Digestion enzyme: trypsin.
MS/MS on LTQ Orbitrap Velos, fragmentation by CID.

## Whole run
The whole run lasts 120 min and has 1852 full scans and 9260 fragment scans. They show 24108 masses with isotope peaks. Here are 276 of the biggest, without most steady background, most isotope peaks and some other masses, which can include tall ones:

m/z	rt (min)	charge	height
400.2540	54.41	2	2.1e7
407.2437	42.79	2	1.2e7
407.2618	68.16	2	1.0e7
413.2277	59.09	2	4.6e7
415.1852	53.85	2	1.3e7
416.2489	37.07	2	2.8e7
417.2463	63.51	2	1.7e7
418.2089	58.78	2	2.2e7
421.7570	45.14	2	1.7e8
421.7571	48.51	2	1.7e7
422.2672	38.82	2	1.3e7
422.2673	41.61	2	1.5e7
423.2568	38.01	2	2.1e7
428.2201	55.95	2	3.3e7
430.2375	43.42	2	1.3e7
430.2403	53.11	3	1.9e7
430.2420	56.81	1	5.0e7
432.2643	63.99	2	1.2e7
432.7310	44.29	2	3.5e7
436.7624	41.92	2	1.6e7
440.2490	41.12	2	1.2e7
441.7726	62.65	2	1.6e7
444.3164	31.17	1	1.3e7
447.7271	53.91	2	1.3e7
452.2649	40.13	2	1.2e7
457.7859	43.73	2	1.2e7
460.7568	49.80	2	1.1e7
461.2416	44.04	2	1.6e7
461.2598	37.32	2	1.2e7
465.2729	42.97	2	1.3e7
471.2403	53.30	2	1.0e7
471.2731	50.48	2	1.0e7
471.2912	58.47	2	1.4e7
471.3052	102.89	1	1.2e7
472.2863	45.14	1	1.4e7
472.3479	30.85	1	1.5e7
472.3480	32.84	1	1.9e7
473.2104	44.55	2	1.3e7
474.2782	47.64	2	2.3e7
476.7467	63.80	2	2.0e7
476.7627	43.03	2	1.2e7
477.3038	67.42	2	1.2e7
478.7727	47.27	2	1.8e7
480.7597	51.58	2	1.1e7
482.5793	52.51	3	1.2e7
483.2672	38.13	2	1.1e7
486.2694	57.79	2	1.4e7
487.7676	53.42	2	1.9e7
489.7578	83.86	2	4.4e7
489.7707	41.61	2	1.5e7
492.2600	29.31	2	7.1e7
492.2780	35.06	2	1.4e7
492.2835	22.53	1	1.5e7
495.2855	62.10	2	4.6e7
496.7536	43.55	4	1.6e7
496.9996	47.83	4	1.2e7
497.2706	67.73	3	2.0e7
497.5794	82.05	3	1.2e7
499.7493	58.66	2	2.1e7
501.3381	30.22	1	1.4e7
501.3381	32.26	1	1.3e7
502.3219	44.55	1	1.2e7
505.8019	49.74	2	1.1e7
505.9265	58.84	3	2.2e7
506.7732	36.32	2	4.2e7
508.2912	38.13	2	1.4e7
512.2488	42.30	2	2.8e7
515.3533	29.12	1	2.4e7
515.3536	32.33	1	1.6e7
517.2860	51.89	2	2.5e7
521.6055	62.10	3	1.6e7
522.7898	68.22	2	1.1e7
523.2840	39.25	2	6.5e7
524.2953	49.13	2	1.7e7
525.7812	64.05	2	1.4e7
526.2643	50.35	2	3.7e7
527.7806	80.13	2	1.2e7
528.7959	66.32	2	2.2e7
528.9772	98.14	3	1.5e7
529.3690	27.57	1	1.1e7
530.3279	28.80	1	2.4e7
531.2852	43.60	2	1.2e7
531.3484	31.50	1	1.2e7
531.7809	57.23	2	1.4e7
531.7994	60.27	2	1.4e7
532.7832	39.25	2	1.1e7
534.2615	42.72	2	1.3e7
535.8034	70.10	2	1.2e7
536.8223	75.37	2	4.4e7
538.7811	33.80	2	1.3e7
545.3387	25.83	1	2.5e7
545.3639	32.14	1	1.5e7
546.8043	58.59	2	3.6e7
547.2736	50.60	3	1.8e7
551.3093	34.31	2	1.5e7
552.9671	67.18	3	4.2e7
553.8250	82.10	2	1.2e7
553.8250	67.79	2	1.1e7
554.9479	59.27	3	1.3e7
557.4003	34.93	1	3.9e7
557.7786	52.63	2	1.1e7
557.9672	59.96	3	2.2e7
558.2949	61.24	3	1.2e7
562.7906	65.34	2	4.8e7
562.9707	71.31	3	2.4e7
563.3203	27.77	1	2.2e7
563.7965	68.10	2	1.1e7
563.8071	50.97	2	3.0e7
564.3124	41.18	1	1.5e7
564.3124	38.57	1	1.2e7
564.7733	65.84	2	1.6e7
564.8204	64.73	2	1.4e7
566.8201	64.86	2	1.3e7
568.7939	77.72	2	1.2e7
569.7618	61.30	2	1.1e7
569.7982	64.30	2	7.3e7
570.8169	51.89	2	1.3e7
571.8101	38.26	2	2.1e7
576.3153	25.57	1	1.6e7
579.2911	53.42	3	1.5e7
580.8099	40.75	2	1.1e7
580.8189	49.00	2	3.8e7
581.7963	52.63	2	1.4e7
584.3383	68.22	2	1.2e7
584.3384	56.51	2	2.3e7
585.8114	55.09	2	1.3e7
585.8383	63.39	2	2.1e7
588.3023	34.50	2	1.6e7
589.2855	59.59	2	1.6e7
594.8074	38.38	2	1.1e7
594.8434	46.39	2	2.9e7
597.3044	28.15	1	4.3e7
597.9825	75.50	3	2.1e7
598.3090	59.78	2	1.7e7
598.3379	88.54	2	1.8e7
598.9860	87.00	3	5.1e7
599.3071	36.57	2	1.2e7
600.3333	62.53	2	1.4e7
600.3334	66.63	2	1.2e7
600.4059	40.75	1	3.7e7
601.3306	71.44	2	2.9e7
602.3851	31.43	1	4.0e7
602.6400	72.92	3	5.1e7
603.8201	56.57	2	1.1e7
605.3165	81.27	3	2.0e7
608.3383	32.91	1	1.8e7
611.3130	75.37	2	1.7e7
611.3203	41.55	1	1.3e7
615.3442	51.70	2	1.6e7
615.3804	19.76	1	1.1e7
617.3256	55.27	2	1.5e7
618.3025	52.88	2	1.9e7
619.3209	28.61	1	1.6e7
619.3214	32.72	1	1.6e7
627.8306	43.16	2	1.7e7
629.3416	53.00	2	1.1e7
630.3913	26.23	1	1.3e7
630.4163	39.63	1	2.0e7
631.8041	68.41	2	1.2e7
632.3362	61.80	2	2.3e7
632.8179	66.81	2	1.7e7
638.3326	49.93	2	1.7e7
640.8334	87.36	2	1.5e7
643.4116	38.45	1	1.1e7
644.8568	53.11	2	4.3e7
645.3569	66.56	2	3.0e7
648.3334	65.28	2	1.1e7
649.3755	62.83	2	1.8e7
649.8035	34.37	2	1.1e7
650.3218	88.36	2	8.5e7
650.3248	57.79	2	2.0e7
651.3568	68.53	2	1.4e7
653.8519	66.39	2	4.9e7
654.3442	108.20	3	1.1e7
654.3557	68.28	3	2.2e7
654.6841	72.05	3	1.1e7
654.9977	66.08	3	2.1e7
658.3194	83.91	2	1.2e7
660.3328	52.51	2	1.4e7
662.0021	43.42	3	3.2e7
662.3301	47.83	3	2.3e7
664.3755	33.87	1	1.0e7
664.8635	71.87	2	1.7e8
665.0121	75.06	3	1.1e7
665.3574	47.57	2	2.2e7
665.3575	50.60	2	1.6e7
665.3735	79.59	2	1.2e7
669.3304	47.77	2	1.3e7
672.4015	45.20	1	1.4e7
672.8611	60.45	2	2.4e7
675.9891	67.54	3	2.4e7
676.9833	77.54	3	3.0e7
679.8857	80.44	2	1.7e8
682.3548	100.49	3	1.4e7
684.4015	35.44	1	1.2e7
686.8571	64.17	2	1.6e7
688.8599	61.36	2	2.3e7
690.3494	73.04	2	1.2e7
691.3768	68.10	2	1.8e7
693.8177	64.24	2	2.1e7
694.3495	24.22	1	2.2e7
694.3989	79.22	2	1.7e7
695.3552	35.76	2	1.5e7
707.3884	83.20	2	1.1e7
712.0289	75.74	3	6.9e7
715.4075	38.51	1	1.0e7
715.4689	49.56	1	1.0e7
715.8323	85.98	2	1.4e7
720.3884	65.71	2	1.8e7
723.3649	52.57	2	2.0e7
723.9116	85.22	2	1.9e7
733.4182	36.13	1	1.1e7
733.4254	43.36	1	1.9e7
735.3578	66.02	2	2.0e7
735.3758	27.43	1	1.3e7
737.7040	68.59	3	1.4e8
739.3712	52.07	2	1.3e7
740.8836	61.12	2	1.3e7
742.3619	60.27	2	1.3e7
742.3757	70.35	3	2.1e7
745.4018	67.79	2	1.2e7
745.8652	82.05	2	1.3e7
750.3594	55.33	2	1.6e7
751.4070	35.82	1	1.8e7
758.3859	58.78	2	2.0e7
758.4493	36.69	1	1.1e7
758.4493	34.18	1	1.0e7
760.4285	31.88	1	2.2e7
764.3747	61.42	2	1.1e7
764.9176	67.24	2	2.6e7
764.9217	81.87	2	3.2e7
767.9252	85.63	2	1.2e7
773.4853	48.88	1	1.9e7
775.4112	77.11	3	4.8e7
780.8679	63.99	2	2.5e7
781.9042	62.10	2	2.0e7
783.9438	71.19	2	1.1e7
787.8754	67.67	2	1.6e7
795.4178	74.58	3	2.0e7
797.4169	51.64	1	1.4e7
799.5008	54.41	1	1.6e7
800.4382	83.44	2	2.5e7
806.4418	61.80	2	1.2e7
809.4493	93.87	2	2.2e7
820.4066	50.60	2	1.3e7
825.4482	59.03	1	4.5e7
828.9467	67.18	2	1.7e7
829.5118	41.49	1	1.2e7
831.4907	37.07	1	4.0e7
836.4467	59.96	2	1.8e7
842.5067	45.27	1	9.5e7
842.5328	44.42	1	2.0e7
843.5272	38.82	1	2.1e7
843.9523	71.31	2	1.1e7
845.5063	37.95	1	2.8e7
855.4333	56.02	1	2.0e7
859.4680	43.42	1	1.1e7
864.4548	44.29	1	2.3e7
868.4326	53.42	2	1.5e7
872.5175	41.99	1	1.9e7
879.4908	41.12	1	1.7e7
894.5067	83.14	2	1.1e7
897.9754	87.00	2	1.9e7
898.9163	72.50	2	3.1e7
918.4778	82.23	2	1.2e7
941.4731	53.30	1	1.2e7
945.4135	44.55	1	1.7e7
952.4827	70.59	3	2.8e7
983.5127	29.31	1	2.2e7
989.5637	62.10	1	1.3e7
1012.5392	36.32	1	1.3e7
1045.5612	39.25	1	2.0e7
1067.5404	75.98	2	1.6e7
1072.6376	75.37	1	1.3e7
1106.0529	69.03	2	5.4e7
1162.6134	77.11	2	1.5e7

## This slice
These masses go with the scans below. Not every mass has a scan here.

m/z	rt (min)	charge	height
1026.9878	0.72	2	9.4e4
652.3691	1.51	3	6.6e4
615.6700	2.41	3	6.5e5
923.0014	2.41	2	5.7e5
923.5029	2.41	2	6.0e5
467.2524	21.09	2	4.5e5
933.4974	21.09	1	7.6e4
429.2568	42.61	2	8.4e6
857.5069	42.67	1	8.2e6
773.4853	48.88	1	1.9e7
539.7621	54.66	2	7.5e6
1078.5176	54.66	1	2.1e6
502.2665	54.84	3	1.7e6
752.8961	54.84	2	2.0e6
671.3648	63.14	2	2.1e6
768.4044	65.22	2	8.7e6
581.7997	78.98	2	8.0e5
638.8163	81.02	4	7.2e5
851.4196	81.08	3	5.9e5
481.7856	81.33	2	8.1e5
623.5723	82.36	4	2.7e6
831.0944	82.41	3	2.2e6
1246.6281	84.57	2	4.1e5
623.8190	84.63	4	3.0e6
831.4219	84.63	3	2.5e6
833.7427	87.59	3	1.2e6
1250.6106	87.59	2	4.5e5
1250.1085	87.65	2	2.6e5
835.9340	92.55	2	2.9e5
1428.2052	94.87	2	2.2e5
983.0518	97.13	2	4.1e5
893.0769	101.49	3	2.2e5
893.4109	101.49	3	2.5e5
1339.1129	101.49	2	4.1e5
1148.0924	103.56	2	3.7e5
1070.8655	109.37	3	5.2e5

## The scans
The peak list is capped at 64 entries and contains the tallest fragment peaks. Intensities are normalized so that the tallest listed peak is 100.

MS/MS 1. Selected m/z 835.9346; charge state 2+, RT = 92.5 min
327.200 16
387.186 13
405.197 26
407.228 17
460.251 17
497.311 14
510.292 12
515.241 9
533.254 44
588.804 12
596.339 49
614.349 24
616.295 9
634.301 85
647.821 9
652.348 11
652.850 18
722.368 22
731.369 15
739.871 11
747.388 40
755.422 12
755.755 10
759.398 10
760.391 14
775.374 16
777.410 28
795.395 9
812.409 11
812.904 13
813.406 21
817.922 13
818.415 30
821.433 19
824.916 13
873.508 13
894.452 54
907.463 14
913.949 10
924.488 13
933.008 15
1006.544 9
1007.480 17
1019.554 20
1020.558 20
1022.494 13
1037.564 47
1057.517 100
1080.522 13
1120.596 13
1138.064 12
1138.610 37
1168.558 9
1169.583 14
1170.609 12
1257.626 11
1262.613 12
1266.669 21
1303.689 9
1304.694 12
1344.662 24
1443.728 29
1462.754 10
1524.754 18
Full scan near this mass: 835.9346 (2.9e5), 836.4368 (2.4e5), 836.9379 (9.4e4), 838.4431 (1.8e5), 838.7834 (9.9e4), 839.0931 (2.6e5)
Peak assignments: y3 +EEK (405.197), y4 +Q (533.254), y5 +T (634.301), y6 +L (747.388), y7 +F (894.452), y8 +Y (1057.517), y9 +I (1170.609), y10 +S (1257.626), y11 +S (1344.662), y12 +V (1443.728), y12²⁺ (722.368), b3 +NIV (327.200), b6 +SSI (614.349), b7 +Y (777.410), b8 +F (924.488), b9 +L (1037.564), b10 +T (1138.610), b11 +Q (1266.669), b13 +EE (1524.754), y3-H2O (387.186), y4-H2O (515.241), y5-H2O (616.295), b6-H2O (596.339), b7-H2O (759.398), b7-NH3 (760.391), b9-H2O (1019.554), b10-H2O (1120.596), b9-H2O isotope (1020.558)
Leading candidate: NIVSSIYFLTQEEK (confidence 99%)

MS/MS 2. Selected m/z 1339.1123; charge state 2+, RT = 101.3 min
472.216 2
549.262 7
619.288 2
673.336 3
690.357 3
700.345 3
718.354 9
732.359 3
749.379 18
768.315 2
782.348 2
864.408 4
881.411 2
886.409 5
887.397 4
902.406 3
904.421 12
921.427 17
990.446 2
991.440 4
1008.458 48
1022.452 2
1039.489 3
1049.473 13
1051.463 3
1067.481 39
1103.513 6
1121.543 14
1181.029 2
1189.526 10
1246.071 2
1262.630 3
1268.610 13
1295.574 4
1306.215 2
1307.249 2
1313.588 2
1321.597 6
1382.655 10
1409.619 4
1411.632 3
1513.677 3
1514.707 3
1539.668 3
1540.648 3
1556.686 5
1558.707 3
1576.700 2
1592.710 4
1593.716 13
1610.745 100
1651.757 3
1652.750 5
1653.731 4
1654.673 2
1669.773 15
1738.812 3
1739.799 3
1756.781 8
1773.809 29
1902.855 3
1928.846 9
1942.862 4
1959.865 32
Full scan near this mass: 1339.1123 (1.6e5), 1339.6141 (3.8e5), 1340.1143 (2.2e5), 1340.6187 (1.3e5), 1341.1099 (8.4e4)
Peak assignments: y5 (549.262), y7 +SI (749.379), y8 +D (864.408), y9 +G (921.427), y10 +S (1008.458), y11 +I (1121.543), y12 +F (1268.610), y13 +N (1382.655), y14 +M (1513.677), y15 +P (1610.745), y16 +Y (1773.809), y17 +E (1902.855), y18 +G (1959.865), y20²⁺ +FV (1103.513), y22²⁺ +GD (1189.526), y23²⁺ +L (1246.071), b4 (472.216), b5 +F (619.288), b6 +V (718.354), b8 +GE (904.421), b9 +Y (1067.481), b11 +PM (1295.574), b12 +N (1409.619), b13 +F (1556.686), b14 +I (1669.773), b17 +SGD (1928.846), y7-NH3 (732.359), y10-H2O (990.446), y10-NH3 (991.440), y15-NH3 (1593.716), y18-NH3 (1942.862), y22-NH3²⁺ (1181.029), b6-H2O (700.345), b8-H2O (886.409), b9-H2O (1049.473), b13-NH3 (1539.668), b14-H2O (1651.757), b14-NH3 (1652.750), a6 (690.357), a9 (1039.489)
Leading candidate: WLGDFVGEYPMNFISGDSINNSSK (confidence 99%)

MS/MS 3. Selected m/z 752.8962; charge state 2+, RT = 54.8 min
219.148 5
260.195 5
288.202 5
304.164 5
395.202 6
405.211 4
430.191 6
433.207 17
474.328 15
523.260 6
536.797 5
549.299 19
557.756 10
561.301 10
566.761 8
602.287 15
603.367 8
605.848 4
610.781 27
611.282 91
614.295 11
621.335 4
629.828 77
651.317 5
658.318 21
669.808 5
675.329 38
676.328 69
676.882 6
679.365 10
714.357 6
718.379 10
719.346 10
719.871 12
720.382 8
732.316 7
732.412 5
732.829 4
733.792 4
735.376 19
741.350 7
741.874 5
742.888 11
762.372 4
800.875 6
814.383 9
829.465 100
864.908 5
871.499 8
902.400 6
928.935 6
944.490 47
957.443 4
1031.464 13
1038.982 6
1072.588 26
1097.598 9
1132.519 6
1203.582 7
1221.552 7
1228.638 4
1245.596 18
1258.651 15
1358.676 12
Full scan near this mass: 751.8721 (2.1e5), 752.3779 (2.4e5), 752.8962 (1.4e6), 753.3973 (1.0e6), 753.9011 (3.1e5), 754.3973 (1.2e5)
Peak assignments: y2 +LK (260.195), y4 +TI (474.328), y5 +E (603.367), y6 +E (732.412), y7 +P (829.465), y8 +D (944.490), y9 +K (1072.588), y9²⁺ (536.797), y11 +GE (1258.651), y11²⁺ (629.828), y12²⁺ +V (679.365), b3 +FVG (304.164), b4 +E (433.207), b5 +K (561.301), b6 +D (676.328), b9 +PEE (1031.464), b10 +T (1132.519), b10²⁺ (566.761), b11 +I (1245.596), b12 +L (1358.676), b6-H2O (658.318), b10-H2O²⁺ (557.756), b11-H2O²⁺ (614.295), a2 (219.148), a4 (405.211), internal GEKD (430.191)
Leading candidate: FVGEKDPEETILK (confidence 99%)

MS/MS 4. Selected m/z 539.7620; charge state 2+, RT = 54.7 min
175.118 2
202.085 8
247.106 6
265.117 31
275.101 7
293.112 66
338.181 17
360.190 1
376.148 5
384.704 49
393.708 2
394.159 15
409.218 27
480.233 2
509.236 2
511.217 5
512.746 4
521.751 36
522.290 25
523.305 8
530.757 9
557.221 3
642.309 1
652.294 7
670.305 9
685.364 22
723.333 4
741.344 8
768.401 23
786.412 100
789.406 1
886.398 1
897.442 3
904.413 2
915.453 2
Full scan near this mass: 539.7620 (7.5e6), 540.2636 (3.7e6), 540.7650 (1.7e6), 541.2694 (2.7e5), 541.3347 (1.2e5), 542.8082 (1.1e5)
Peak assignments: y1 +R (175.118), y2 +Y (338.181), y3 +A (409.218), y5 +YL (685.364), y6 +T (786.412), y6²⁺ (393.708), y7 +E (915.453), b2 +YE (293.112), b3 +T (394.159), b4 +Y (557.221), b5 +L (670.305), b6 +A (741.344), b7 +Y (904.413), y6-H2O (768.401), y6-H2O²⁺ (384.704), y7-H2O (897.442), b2-H2O (275.101), b3-H2O (376.148), b5-H2O (652.294), b6-H2O (723.333), b7-H2O (886.398), a2 (265.117), a5 (642.309), parent-H2O²⁺ (530.757)
Leading candidate: YETYLAYR (confidence 99%)

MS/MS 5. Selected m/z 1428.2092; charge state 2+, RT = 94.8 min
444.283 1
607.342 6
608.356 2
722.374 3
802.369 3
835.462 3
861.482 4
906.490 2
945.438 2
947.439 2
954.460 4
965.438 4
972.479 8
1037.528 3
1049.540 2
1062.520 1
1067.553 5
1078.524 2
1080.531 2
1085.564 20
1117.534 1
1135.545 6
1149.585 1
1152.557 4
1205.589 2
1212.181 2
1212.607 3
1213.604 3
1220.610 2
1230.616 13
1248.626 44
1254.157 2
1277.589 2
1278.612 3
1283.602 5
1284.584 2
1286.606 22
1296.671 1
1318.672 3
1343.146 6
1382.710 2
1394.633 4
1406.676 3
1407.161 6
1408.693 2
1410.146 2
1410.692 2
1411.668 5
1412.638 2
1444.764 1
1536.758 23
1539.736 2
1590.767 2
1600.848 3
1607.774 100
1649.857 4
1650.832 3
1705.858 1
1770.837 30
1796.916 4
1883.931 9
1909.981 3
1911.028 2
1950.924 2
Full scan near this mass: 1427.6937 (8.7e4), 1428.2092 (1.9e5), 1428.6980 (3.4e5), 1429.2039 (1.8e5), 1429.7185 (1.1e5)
Peak assignments: y4 (444.283), y5 +Y (607.342), y6 +D (722.374), y7 +L (835.462), y8 +A (906.490), y9 +M (1037.528), y10 +D (1152.557), y11 +M (1283.602), y12 +Q (1411.668), y14 +PV (1607.774), y15 +Y (1770.837), y16 +L (1883.931), y24²⁺ (1286.606), y25²⁺ +L (1343.146), b11 (972.479), b12 +L (1085.564), b13 +Y (1248.626), b15 +PV (1444.764), y10-NH3 (1135.545), y12-NH3 (1394.633), y14-NH3 (1590.767), y24-H2O²⁺ (1277.589), b11-H2O (954.460), b12-H2O (1067.553), b13-H2O (1230.616)
Leading candidate: AVLPAGSASSMLYPVQMDMALDYPTVK (confidence 90%)

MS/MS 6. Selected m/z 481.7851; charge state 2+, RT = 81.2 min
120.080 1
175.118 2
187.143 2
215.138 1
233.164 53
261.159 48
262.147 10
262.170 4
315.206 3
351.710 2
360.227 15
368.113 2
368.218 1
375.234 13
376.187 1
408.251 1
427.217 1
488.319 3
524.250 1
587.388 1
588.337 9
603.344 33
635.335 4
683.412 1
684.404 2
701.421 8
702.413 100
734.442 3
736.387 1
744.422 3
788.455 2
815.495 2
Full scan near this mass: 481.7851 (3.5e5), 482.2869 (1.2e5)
Peak assignments: y1 +R (175.118), y2 +S (262.147), y3 +L (375.234), y4 +L (488.319), y5 +D (603.344), y6 +V (702.413), y6²⁺ (351.710), y7 +L (815.495), y7²⁺ (408.251), b2 +FL (261.159), b3 +V (360.227), b5 +DL (588.337), b6 +L (701.421), b7 +S (788.455), y6-H2O (684.404), b6-H2O (683.412), a2 (233.164), immonium F (120.080)
Leading candidate: FLVDLLSR (confidence 99%)

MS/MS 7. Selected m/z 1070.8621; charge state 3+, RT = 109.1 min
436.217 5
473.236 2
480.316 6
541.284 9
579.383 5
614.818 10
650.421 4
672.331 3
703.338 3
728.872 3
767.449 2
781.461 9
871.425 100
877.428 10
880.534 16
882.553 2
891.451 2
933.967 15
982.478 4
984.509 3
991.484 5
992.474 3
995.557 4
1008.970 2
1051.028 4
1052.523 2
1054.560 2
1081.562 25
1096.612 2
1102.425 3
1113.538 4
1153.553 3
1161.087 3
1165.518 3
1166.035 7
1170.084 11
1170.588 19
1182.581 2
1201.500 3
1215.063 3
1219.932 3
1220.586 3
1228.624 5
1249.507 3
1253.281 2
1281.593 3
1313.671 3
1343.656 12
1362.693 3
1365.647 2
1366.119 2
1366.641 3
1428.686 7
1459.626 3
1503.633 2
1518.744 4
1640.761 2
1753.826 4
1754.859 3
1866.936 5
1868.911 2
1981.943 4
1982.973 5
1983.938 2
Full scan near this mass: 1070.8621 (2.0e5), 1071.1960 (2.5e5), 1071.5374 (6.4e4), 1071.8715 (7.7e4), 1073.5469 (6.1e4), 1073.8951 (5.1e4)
Peak assignments: y6 (703.338), y8 +PA (871.425), y8²⁺ (436.217), y9 +I (984.509), y10 +P (1081.562), y10²⁺ (541.284), y11 +F (1228.624), y11²⁺ (614.818), y12 +D (1343.656), y12²⁺ (672.331), y13²⁺ +I (728.872), y16²⁺ +PDL (891.451), y21²⁺ (1165.518), y22²⁺ +V (1215.063), y25²⁺ +VAM (1365.647), b5 (480.316), b6 +V (579.383), b7 +A (650.421), b8 +M (781.461), b9 +V (880.534), b10 +D (995.557), b11 +T (1096.612), b13 +NC (1313.671), b14 +D (1428.686), b16 +PD (1640.761), b17 +L (1753.826), b18 +I (1866.936), b19 +D (1981.943), internal IDFP (473.236)
Leading candidate: LGIPVVAMVDTNCDPDLIDFPIPANDDAIR at M+1 (confidence 99%)

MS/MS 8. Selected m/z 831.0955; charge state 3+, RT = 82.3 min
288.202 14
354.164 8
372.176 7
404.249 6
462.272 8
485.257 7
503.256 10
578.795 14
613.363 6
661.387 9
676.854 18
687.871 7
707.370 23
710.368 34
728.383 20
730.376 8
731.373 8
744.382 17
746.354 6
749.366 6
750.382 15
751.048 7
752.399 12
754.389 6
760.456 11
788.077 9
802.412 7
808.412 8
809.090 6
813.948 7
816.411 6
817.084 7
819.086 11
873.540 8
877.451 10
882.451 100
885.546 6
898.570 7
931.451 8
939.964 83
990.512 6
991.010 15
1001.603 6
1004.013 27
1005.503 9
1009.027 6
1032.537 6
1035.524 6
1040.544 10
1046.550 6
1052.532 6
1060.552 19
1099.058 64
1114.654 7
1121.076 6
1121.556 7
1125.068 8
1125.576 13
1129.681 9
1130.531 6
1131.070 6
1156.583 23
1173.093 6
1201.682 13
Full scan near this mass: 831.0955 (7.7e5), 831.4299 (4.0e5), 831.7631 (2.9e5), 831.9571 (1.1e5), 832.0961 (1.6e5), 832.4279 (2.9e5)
Peak assignments: y4 (404.249), y6 +KE (661.387), y7 +V (760.456), y8 +L (873.540), y9 +Q (1001.603), y13²⁺ (687.871), y14²⁺ +E (752.399), y16²⁺ +PY (882.451), y17²⁺ +D (939.964), y18²⁺ +K (1004.013), y19²⁺ +L (1060.552), y19³⁺ (707.370), y20²⁺ +E (1125.068), y20³⁺ (750.382), y21³⁺ +I (788.077), b3 +EIE (372.176), b4 +L (485.257), b5 +K (613.363), b6 +D (728.383), b21²⁺ (1173.093), y17-NH3²⁺ (931.451), b3-H2O (354.164), b6-H2O (710.368), b7-NH3 (808.412), b18-H2O²⁺ (1035.524), b20-NH3²⁺ (1121.076), y20²⁺ isotope (1125.576)
Leading candidate: EIELKDPYENMGAQLVKEVASK (confidence 99%)

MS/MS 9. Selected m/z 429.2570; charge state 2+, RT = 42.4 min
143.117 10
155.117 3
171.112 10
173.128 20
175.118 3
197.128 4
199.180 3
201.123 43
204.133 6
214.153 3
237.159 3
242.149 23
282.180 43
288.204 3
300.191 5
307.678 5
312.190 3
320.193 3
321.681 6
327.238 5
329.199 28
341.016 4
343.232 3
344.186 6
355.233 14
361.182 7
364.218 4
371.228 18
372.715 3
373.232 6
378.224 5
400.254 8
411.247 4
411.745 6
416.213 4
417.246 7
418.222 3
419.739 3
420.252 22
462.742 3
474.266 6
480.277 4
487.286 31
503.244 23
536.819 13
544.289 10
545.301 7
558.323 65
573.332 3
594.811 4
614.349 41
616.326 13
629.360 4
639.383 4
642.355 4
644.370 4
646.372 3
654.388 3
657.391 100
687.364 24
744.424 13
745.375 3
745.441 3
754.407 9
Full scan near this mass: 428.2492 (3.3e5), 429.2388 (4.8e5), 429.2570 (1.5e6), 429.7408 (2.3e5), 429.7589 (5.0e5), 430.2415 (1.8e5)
Peak assignments: y2 +GK (204.133), y4 +PV (400.254), y5 +S (487.286), y6 +A (558.323), y7 +V (657.391), y7²⁺ (329.199), y8 +S (744.424), y8²⁺ (372.715), b2 +LS (201.123), b3 +V (300.191), b4 +A (371.228), y7-H2O (639.383), y7-H2O²⁺ (320.193), b3-H2O (282.180), a2 (173.128), a4 (343.232), parent-H2O²⁺ (420.252), internal VA-CO (143.117), internal VA (171.112), internal PV (197.128)
Leading candidate: LSVASPVGK (confidence 99%)

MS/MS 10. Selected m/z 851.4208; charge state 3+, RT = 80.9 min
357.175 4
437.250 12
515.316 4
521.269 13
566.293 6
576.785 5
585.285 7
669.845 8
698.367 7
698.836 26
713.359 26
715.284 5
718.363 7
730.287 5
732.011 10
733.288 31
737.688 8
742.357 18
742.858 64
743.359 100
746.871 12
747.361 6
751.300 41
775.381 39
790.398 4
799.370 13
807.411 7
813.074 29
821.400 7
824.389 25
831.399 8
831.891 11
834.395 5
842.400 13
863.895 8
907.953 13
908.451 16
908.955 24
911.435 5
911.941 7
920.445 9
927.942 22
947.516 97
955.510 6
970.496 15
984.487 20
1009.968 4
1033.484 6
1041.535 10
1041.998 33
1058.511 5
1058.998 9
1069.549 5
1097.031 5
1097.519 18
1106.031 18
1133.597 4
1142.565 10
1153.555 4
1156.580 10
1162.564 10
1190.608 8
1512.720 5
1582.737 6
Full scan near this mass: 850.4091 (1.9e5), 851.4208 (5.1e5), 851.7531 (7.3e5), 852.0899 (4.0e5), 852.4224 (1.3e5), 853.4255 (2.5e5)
Peak assignments: y3 +YVR (437.250), y4 +E (566.293), y5 +F (713.359), y6 +E (842.400), y7 +K (970.496), y8 +A (1041.535), y8²⁺ (521.269), y11²⁺ +PEE (698.836), y12²⁺ +S (742.357), y13²⁺ +N (799.370), y14²⁺ +E (863.895), y15²⁺ +K (927.942), y16²⁺ +L (984.487), y17²⁺ +D (1041.998), y18²⁺ +Q (1106.031), y18³⁺ (737.688), y19²⁺ +L (1162.564), y19³⁺ (775.381), y20³⁺ +L (813.074), b5 (585.285), b6 +L (698.367), b8 +KE (955.510), b9 +N (1069.549), b10 +S (1156.580), b14 (1582.737), b16²⁺ +KE (920.445), b18²⁺ +FE (1058.511), y6-H2O (824.389), y9-NH3 (1153.555), y9-H2O²⁺ (576.785), y17-NH3²⁺ (1033.484), y18-H2O²⁺ (1097.031), y18-NH3²⁺ (1097.519), b13-H2O²⁺ (747.361), b16-H2O²⁺ (911.435), b16-NH3²⁺ (911.941), internal LQD (357.175)
Leading candidate: DLLQDLKENSPEEAKEFEYVR (confidence 99%)

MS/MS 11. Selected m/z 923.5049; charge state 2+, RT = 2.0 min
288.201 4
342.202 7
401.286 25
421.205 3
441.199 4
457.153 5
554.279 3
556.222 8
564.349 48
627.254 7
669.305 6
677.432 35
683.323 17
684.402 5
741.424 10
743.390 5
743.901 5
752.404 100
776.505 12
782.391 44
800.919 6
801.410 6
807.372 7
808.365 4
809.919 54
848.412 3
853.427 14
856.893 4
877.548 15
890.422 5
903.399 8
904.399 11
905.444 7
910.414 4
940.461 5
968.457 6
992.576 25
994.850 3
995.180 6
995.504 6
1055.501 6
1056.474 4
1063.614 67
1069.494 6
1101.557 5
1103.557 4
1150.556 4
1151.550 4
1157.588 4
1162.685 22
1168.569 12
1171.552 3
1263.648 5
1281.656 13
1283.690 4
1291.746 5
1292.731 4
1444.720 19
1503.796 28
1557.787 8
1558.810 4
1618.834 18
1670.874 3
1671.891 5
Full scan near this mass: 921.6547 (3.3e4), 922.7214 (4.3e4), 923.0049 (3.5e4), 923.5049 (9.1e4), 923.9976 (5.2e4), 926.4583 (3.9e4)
Peak assignments: y2 +IR (288.201), y3 +L (401.286), y4 +Y (564.349), y5 +L (677.432), y6 +V (776.505), y7 +T (877.548), y8 +D (992.576), y9 +A (1063.614), y10 +V (1162.685), y13 +PDE (1503.796), y13²⁺ (752.404), y14 +D (1618.834), y14²⁺ (809.919), b3 +LID (342.202), b5 +PD (554.279), b6 +E (683.323), b7 +V (782.391), b8 +A (853.427), b9 +D (968.457), b10 +T (1069.494), b11 +V (1168.569), b12 +L (1281.656), b13 +Y (1444.720), b14 +L (1557.787), b15 +I (1670.874), y13-H2O²⁺ (743.390), y14-H2O²⁺ (800.919), y14-NH3²⁺ (801.410), b11-H2O (1150.556), b12-H2O (1263.648), a9 (940.461), internal IDPD (441.199), internal DPDE (457.153), b11-H2O isotope (1151.550), b15 isotope (1671.891)
Leading candidate: LIDPDEVADTVLYLIR at M+1 (confidence 99%)

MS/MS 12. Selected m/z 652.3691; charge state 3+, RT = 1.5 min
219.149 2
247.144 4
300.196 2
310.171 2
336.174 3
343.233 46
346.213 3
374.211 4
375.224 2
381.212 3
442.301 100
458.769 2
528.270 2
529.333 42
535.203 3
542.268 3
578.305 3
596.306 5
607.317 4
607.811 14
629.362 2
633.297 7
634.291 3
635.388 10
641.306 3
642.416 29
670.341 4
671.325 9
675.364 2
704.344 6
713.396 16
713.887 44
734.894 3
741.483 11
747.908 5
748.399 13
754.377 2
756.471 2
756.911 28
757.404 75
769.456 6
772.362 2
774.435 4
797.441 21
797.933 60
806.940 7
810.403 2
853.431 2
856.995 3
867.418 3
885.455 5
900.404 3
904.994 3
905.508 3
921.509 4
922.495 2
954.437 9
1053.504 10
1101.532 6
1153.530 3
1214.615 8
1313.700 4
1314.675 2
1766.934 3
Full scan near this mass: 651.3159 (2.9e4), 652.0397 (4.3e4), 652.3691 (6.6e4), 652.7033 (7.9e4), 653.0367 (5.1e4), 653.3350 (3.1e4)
Peak assignments: none made
Leading candidate: no reliable match

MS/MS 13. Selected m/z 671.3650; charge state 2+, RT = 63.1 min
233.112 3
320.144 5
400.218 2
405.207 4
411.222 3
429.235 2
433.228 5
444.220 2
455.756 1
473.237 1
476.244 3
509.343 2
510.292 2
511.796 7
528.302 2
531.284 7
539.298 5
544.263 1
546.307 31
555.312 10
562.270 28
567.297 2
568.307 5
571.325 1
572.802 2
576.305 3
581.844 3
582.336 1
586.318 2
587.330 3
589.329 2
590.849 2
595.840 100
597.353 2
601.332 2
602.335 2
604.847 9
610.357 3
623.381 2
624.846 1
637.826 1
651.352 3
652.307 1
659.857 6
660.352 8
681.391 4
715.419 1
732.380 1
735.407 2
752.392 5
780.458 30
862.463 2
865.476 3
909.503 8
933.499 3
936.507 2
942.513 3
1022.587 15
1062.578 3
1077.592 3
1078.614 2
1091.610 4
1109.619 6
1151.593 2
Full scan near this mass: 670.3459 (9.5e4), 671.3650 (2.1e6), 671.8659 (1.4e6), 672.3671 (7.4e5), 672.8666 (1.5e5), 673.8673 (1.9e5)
Peak assignments: y2 +VD (233.112), y3 +S (320.144), y4 +I (433.228), y5 +E (562.270), y7 +AV (732.380), y9 +PL (942.513), y11²⁺ +AK (571.325), b4 (400.218), b6 +PL (610.357), b7 +A (681.391), b8 +V (780.458), b9 +E (909.503), b10 +I (1022.587), b10²⁺ (511.796), b11 +S (1109.619), b11²⁺ (555.312), b12²⁺ +V (604.847), y5-H2O (544.263), b11-H2O (1091.610), b11-H2O²⁺ (546.307), b12-H2O²⁺ (595.840), internal VEIS (429.235), internal PLAVE (510.292)
Leading candidate: AEAKPLAVEISVD (confidence 99%)

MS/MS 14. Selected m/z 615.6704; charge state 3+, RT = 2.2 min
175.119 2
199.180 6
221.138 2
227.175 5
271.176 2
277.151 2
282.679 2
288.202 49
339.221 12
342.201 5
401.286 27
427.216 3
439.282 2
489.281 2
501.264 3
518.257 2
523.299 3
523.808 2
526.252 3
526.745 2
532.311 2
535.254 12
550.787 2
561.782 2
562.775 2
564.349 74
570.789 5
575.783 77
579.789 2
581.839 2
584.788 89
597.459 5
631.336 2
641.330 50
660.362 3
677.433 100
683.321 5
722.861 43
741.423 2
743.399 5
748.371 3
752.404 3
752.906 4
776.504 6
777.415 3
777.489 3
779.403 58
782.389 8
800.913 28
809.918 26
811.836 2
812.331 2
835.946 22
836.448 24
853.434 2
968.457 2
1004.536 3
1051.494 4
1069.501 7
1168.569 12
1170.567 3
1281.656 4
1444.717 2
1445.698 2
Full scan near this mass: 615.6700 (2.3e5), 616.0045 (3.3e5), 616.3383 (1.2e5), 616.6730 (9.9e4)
Peak assignments: y1 +R (175.119), y2 +I (288.202), y3 +L (401.286), y4 +Y (564.349), y4²⁺ (282.679), y5 +L (677.433), y5²⁺ (339.221), y6 +V (776.504), y7²⁺ +T (439.282), y9²⁺ +AD (532.311), y10²⁺ +V (581.839), y13²⁺ +PDE (752.404), y14²⁺ +D (809.918), b2 +LI (227.175), b3 +D (342.201), b6 +PDE (683.321), b7 +V (782.389), b8 +A (853.434), b9 +D (968.457), b10 +T (1069.501), b11 +V (1168.569), b12 +L (1281.656), b13 +Y (1444.717), y2-NH3 (271.176), y9-H2O²⁺ (523.299), y13-H2O²⁺ (743.399), y14-H2O²⁺ (800.913), b10-H2O (1051.494), a2 (199.180), y13²⁺ isotope (752.906)
Leading candidate: LIDPDEVADTVLYLIR (confidence 99%)

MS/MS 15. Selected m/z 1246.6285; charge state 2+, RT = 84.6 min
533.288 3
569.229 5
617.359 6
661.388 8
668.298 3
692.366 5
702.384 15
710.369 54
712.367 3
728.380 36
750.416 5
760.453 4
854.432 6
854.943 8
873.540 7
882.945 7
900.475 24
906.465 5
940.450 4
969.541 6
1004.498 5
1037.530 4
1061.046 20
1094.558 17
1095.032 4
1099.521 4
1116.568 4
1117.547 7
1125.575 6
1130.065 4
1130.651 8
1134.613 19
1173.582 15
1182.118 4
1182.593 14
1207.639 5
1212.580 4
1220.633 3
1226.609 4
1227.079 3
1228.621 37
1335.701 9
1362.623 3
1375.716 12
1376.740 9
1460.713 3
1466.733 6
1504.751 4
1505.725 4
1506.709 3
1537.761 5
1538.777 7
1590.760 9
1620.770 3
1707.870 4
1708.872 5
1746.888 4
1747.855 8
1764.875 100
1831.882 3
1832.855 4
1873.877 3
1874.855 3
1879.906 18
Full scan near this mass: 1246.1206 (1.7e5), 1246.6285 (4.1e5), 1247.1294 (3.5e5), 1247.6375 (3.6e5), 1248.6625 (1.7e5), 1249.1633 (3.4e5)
Compared with scan 8, the neutral mass is about 0.98 Da heavier. The peaks in common include that scan's b6, y6, y7 and y8. Shifted by that mass, divided by the ion's charge: scan 8's b21²⁺ to 1173.582, y16²⁺ to 882.945, y17²⁺ to 940.450, y18²⁺ to 1004.498, y19²⁺ to 1061.046.
Peak assignments: y5 (533.288), y6 +K (661.388), y7 +V (760.453), y8 +L (873.540), y11 +GAQ[Deamidated] (1130.651), y13 +NM (1375.716), y14 +E (1504.751), y16 +PY (1764.875), y16²⁺ (882.945), y17 +D (1879.906), y17²⁺ (940.450), y18²⁺ +K (1004.498), y19²⁺ +L (1061.046), y20²⁺ +E (1125.575), y21²⁺ +I (1182.118), b6 (728.380), b9 +PYE (1117.547), b11 +NM (1362.623), b16 (1831.882), b19²⁺ +KEV (1094.558), b20²⁺ +A (1130.065), b21²⁺ +S (1173.582), y16-H2O (1746.888), y16-NH3 (1747.855), y20-H2O²⁺ (1116.568), b6-H2O (710.369), b9-H2O (1099.521)
Leading candidate: EIELKDPYENMGAQ[Deamidated]LVKEVASK (confidence 95%)

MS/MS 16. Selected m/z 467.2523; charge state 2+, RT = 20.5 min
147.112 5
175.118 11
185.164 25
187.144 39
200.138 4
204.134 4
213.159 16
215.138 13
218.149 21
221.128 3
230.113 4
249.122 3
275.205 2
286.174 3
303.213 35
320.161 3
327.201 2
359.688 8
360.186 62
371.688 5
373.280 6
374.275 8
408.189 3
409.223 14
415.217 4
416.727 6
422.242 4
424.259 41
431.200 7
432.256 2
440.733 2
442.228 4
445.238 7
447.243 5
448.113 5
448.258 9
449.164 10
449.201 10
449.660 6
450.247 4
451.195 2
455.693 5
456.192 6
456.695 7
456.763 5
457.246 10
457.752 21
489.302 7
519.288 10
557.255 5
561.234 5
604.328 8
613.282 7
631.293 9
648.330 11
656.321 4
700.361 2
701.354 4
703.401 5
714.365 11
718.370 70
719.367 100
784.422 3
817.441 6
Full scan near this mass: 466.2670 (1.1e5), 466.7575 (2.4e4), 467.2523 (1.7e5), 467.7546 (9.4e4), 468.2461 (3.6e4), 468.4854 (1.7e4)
Peak assignments: y1 +R (175.118), y2 +K (303.213), y3 +E (432.256), y4 +S (519.288), y5 +E (648.330), y6 +A (719.367), y6²⁺ (360.186), y7²⁺ +I (416.727), b2 +TI (215.138), b3 +A (286.174), b4 +E (415.217), b6 +SE (631.293), y6-H2O (701.354), b6-H2O (613.282), a2 (187.144)
Leading candidate: TIAESEKR (confidence 99%)

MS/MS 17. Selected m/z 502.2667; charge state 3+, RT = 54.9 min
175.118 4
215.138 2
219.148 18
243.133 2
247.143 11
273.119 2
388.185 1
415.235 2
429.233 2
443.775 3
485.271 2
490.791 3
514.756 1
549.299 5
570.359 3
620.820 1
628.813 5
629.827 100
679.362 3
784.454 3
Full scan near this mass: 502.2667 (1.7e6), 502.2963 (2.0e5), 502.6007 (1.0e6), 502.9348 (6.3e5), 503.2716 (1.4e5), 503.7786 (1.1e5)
Peak assignments: y7²⁺ (415.235), y11²⁺ (629.827), y12²⁺ +V (679.362), b2 +FV (247.143), y11-H2O²⁺ (620.820), a2 (219.148), internal TI (215.138)
Leading candidate: FVGEKDPEETILK (confidence 90%)

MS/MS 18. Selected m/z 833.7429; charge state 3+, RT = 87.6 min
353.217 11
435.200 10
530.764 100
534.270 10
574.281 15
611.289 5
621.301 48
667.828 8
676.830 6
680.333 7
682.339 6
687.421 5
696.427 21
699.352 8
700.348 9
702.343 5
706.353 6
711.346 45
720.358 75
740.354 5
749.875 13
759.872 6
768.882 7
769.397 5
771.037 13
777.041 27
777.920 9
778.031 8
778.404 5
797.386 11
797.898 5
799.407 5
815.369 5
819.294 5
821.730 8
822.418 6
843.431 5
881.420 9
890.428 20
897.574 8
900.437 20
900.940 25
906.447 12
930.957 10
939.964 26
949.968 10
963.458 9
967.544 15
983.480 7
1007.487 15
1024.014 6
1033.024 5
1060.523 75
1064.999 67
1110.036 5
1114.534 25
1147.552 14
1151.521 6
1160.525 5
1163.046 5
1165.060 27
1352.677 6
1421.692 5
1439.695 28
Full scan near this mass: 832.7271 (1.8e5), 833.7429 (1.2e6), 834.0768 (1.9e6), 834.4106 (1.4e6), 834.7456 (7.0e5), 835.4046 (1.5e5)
Peak assignments: y3 +MER (435.200), y4 +V (534.270), y5 +S (621.301), y7 +WV (906.447), y8 +G (963.458), y9 +P (1060.523), y9²⁺ (530.764), y10 +S (1147.552), y10²⁺ (574.281), y12²⁺ +HI (699.352), y13²⁺ +T (749.875), y14²⁺ +V (799.407), y16²⁺ +DS (900.437), y17²⁺ +V (949.968), y18²⁺ +D (1007.487), y19²⁺ +D (1064.999), y20²⁺ +V (1114.534), y21²⁺ +T (1165.060), y21³⁺ (777.041), b7 (700.348), b8 +D (815.369), b13 (1352.677), b13²⁺ (676.830), b14 +S (1439.695), b15²⁺ +P (768.882), b16²⁺ +G (797.386), b17²⁺ +W (890.428), b18²⁺ +V (939.964), b19²⁺ +S (983.480), b20²⁺ +V (1033.024), b22²⁺ +ME (1163.046), b4-H2O (353.217), b7-H2O (682.339), b12-H2O²⁺ (611.289), b13-H2O²⁺ (667.828), b14-H2O (1421.692), b14-H2O²⁺ (711.346), b15-H2O²⁺ (759.872), b17-H2O²⁺ (881.420), b18-H2O²⁺ (930.957), b20-H2O²⁺ (1024.014), y16²⁺ isotope (900.940)
Leading candidate: GLTVDDVDSVTHISPGWVSVMER (confidence 99%)

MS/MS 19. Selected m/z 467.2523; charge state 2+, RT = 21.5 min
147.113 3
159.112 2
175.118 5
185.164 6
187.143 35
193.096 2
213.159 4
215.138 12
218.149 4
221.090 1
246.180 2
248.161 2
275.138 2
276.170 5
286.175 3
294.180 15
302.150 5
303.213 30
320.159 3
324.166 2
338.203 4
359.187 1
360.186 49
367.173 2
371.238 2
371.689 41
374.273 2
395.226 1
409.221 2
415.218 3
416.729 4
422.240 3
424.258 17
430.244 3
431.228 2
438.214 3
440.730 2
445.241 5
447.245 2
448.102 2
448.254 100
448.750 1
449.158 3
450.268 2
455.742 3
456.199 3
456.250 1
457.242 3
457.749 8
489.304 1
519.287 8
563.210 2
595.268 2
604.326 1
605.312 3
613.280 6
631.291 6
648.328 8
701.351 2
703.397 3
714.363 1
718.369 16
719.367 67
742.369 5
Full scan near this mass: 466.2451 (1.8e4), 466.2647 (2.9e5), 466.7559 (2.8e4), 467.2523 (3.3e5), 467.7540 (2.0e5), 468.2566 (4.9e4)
Same precursor as scan 16. The peaks in common include that scan's b6, y1, y2, y4, y5, y6, y6²⁺ and y7²⁺.
Peak assignments: y1 +R (175.118), y2 +K (303.213), y4 +SE (519.287), y5 +E (648.328), y6 +A (719.367), y6²⁺ (360.186), y7²⁺ +I (416.729), b2 +TI (215.138), b3 +A (286.175), b4 +E (415.218), b6 +SE (631.291), y6-H2O (701.351), b6-H2O (613.280), a2 (187.143)
Leading candidate: TIAESEKR (confidence 99%)

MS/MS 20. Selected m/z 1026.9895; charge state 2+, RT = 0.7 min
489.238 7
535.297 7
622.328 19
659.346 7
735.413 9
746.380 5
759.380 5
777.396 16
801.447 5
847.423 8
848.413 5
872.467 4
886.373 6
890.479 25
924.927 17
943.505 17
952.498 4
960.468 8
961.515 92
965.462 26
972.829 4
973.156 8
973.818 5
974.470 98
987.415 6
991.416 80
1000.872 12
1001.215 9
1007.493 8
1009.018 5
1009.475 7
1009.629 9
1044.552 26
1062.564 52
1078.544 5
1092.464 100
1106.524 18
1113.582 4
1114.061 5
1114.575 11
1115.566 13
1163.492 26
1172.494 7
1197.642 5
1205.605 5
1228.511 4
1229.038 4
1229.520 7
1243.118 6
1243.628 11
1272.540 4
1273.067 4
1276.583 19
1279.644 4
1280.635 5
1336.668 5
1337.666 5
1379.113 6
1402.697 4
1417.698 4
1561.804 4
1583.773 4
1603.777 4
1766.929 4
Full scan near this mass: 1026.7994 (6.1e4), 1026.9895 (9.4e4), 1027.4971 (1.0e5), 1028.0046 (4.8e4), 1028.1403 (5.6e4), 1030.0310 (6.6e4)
Peak assignments: y9 (991.416), y10 +T (1092.464), y11 +A (1163.492), y12 +L (1276.583), b8 (777.396), b9 +L (890.479), b10 +A (961.515), b11 +T (1062.564), b14 +PEE (1417.698), b15 +W (1603.777), b8-H2O (759.380), b9-H2O (872.467), b10-H2O (943.505), b11-H2O (1044.552)
Leading candidate: FMGALGSLLATPEEWMGGVS (confidence 90%)

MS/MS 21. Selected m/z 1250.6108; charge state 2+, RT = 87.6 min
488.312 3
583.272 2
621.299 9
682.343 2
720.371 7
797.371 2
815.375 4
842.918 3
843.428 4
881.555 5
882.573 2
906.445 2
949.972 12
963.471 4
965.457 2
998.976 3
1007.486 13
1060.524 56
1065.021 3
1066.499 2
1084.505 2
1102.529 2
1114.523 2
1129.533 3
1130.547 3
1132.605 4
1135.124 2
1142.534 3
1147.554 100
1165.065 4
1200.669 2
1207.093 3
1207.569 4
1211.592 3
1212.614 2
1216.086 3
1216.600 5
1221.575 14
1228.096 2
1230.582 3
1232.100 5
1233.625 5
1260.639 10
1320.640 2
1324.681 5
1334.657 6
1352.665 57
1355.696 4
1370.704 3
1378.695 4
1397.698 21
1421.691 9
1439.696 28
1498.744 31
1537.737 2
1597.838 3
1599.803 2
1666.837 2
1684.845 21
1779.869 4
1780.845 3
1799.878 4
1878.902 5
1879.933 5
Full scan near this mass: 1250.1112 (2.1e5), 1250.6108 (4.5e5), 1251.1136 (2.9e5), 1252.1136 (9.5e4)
Peak assignments: y5 (621.299), y6 +V (720.371), y7 +W (906.445), y8 +G (963.471), y9 +P (1060.524), y10 +S (1147.554), y11 +I (1260.639), y12 +H (1397.698), y13 +T (1498.744), y15 +SV (1684.845), y15²⁺ (842.918), y16 +D (1799.878), y17²⁺ +V (949.972), y18²⁺ +D (1007.486), y20²⁺ +VD (1114.523), y21²⁺ +T (1165.065), b8 (815.375), b11 +SVT (1102.529), b13 +HI (1352.665), b14 +S (1439.696), b17 +PGW (1779.869), b18 +V (1878.902), y10-H2O (1129.533), y15-H2O (1666.837), y18-NH3²⁺ (998.976), b6-H2O (583.272), b7-H2O (682.343), b8-H2O (797.371), b11-H2O (1084.505), b12-H2O (1221.575), b13-H2O (1334.657), b14-H2O (1421.691)
Leading candidate: GLTVDDVDSVTHISPGWVSVMER at M+1 (confidence 99%)

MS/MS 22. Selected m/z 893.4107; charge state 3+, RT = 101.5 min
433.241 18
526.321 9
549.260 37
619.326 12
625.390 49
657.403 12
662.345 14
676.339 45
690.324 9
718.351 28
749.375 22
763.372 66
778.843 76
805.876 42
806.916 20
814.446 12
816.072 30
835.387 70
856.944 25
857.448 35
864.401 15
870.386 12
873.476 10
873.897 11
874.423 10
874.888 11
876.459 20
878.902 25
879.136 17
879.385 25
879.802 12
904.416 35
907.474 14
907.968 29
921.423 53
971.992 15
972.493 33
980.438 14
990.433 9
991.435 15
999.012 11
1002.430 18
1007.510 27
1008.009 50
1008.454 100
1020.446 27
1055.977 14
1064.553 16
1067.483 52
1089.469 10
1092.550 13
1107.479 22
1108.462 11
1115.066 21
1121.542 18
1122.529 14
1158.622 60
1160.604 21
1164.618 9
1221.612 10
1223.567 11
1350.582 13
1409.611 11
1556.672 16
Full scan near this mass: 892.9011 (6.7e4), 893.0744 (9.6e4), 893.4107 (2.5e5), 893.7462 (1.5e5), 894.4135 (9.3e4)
Peak assignments: y5 (549.260), y6 +I (662.345), y7 +S (749.375), y8 +D (864.401), y9 +G (921.423), y10 +S (1008.454), y11 +I (1121.542), y15²⁺ (805.876), y18²⁺ +GEY (980.438), b6 (718.351), b8 +GE (904.416), b9 +Y (1067.483), b12 +PMN (1409.611), b13 +F (1556.672), y10-H2O (990.433), y10-NH3 (991.435), internal PMNFIS (690.324)
Leading candidate: WLGDFVGEYPMNFISGDSINNSSK at M+1 (confidence 90%)

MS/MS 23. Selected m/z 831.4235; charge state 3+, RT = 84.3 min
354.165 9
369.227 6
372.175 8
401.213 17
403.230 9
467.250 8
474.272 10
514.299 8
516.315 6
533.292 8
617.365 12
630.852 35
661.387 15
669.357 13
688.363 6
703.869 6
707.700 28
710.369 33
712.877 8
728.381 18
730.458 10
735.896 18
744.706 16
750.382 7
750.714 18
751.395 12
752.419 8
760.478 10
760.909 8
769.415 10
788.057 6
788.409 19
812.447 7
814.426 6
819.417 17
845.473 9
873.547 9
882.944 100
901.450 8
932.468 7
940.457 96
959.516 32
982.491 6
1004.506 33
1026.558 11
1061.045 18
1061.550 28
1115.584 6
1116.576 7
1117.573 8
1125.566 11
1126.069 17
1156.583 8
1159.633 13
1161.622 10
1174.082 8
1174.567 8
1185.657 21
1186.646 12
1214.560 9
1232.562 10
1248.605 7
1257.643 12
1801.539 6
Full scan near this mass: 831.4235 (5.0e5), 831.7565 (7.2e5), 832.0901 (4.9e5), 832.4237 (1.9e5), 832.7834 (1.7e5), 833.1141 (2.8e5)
Same neutral mass as scan 15, at another charge and at about the same time. A modification may sit on another residue here, which would move the fragments between the two sites. The peaks in common include scan 15's b6, y5, y6, y16²⁺, y17²⁺, y18²⁺, y19²⁺ and y20²⁺.
Peak assignments: y5 (533.292), y6 +K (661.387), y12²⁺ (630.852), y13²⁺ +N[Deamidated] (688.363), y16²⁺ +PYE (882.944), y17²⁺ +D (940.457), y18²⁺ +K (1004.506), y19²⁺ +L (1061.045), y19³⁺ (707.700), y20²⁺ +E (1125.566), y20³⁺ (750.714), y21³⁺ +I (788.409), b3 +EIE (372.175), b6 +LKD (728.381), b10 (1232.562), b3-H2O (354.165), b4-H2O (467.250), b6-H2O (710.369), b10-H2O (1214.560), y19²⁺ isotope (1061.550), y20²⁺ isotope (1126.069)
Leading candidate: EIELKDPYEN[Deamidated]MGAQLVKEVASK (confidence 90%)

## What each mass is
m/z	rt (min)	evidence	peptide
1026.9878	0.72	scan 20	FMGALGSLLATPEEWMGGVS
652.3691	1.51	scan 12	not assigned
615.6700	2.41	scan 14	LIDPDEVADTVLYLIR
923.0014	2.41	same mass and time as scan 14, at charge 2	LIDPDEVADTVLYLIR
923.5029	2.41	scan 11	LIDPDEVADTVLYLIR at M+1
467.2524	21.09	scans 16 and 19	TIAESEKR
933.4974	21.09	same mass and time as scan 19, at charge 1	TIAESEKR
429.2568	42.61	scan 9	LSVASPVGK
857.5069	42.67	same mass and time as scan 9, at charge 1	LSVASPVGK
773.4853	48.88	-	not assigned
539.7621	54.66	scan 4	YETYLAYR
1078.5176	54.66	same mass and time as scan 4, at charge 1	YETYLAYR
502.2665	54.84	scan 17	FVGEKDPEETILK
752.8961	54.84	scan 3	FVGEKDPEETILK
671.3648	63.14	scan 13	AEAKPLAVEISVD
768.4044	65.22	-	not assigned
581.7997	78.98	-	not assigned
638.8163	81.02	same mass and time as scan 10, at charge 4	DLLQDLKENSPEEAKEFEYVR
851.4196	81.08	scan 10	DLLQDLKENSPEEAKEFEYVR
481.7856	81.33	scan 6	FLVDLLSR
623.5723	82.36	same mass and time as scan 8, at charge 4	EIELKDPYENMGAQLVKEVASK
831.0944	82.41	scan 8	EIELKDPYENMGAQLVKEVASK
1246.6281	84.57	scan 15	EIELKDPYENMGAQ[Deamidated]LVKEVASK
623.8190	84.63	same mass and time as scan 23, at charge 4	EIELKDPYEN[Deamidated]MGAQLVKEVASK
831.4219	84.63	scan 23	EIELKDPYEN[Deamidated]MGAQLVKEVASK
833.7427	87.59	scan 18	GLTVDDVDSVTHISPGWVSVMER
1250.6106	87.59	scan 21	GLTVDDVDSVTHISPGWVSVMER at M+1
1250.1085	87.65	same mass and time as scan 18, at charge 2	GLTVDDVDSVTHISPGWVSVMER
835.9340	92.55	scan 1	NIVSSIYFLTQEEK
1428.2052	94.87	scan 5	AVLPAGSASSMLYPVQMDMALDYPTVK
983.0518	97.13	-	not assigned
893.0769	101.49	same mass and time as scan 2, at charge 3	WLGDFVGEYPMNFISGDSINNSSK
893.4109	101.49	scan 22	WLGDFVGEYPMNFISGDSINNSSK at M+1
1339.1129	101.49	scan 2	WLGDFVGEYPMNFISGDSINNSSK
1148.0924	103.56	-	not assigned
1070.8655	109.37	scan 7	LGIPVVAMVDTNCDPDLIDFPIPANDDAIR at M+1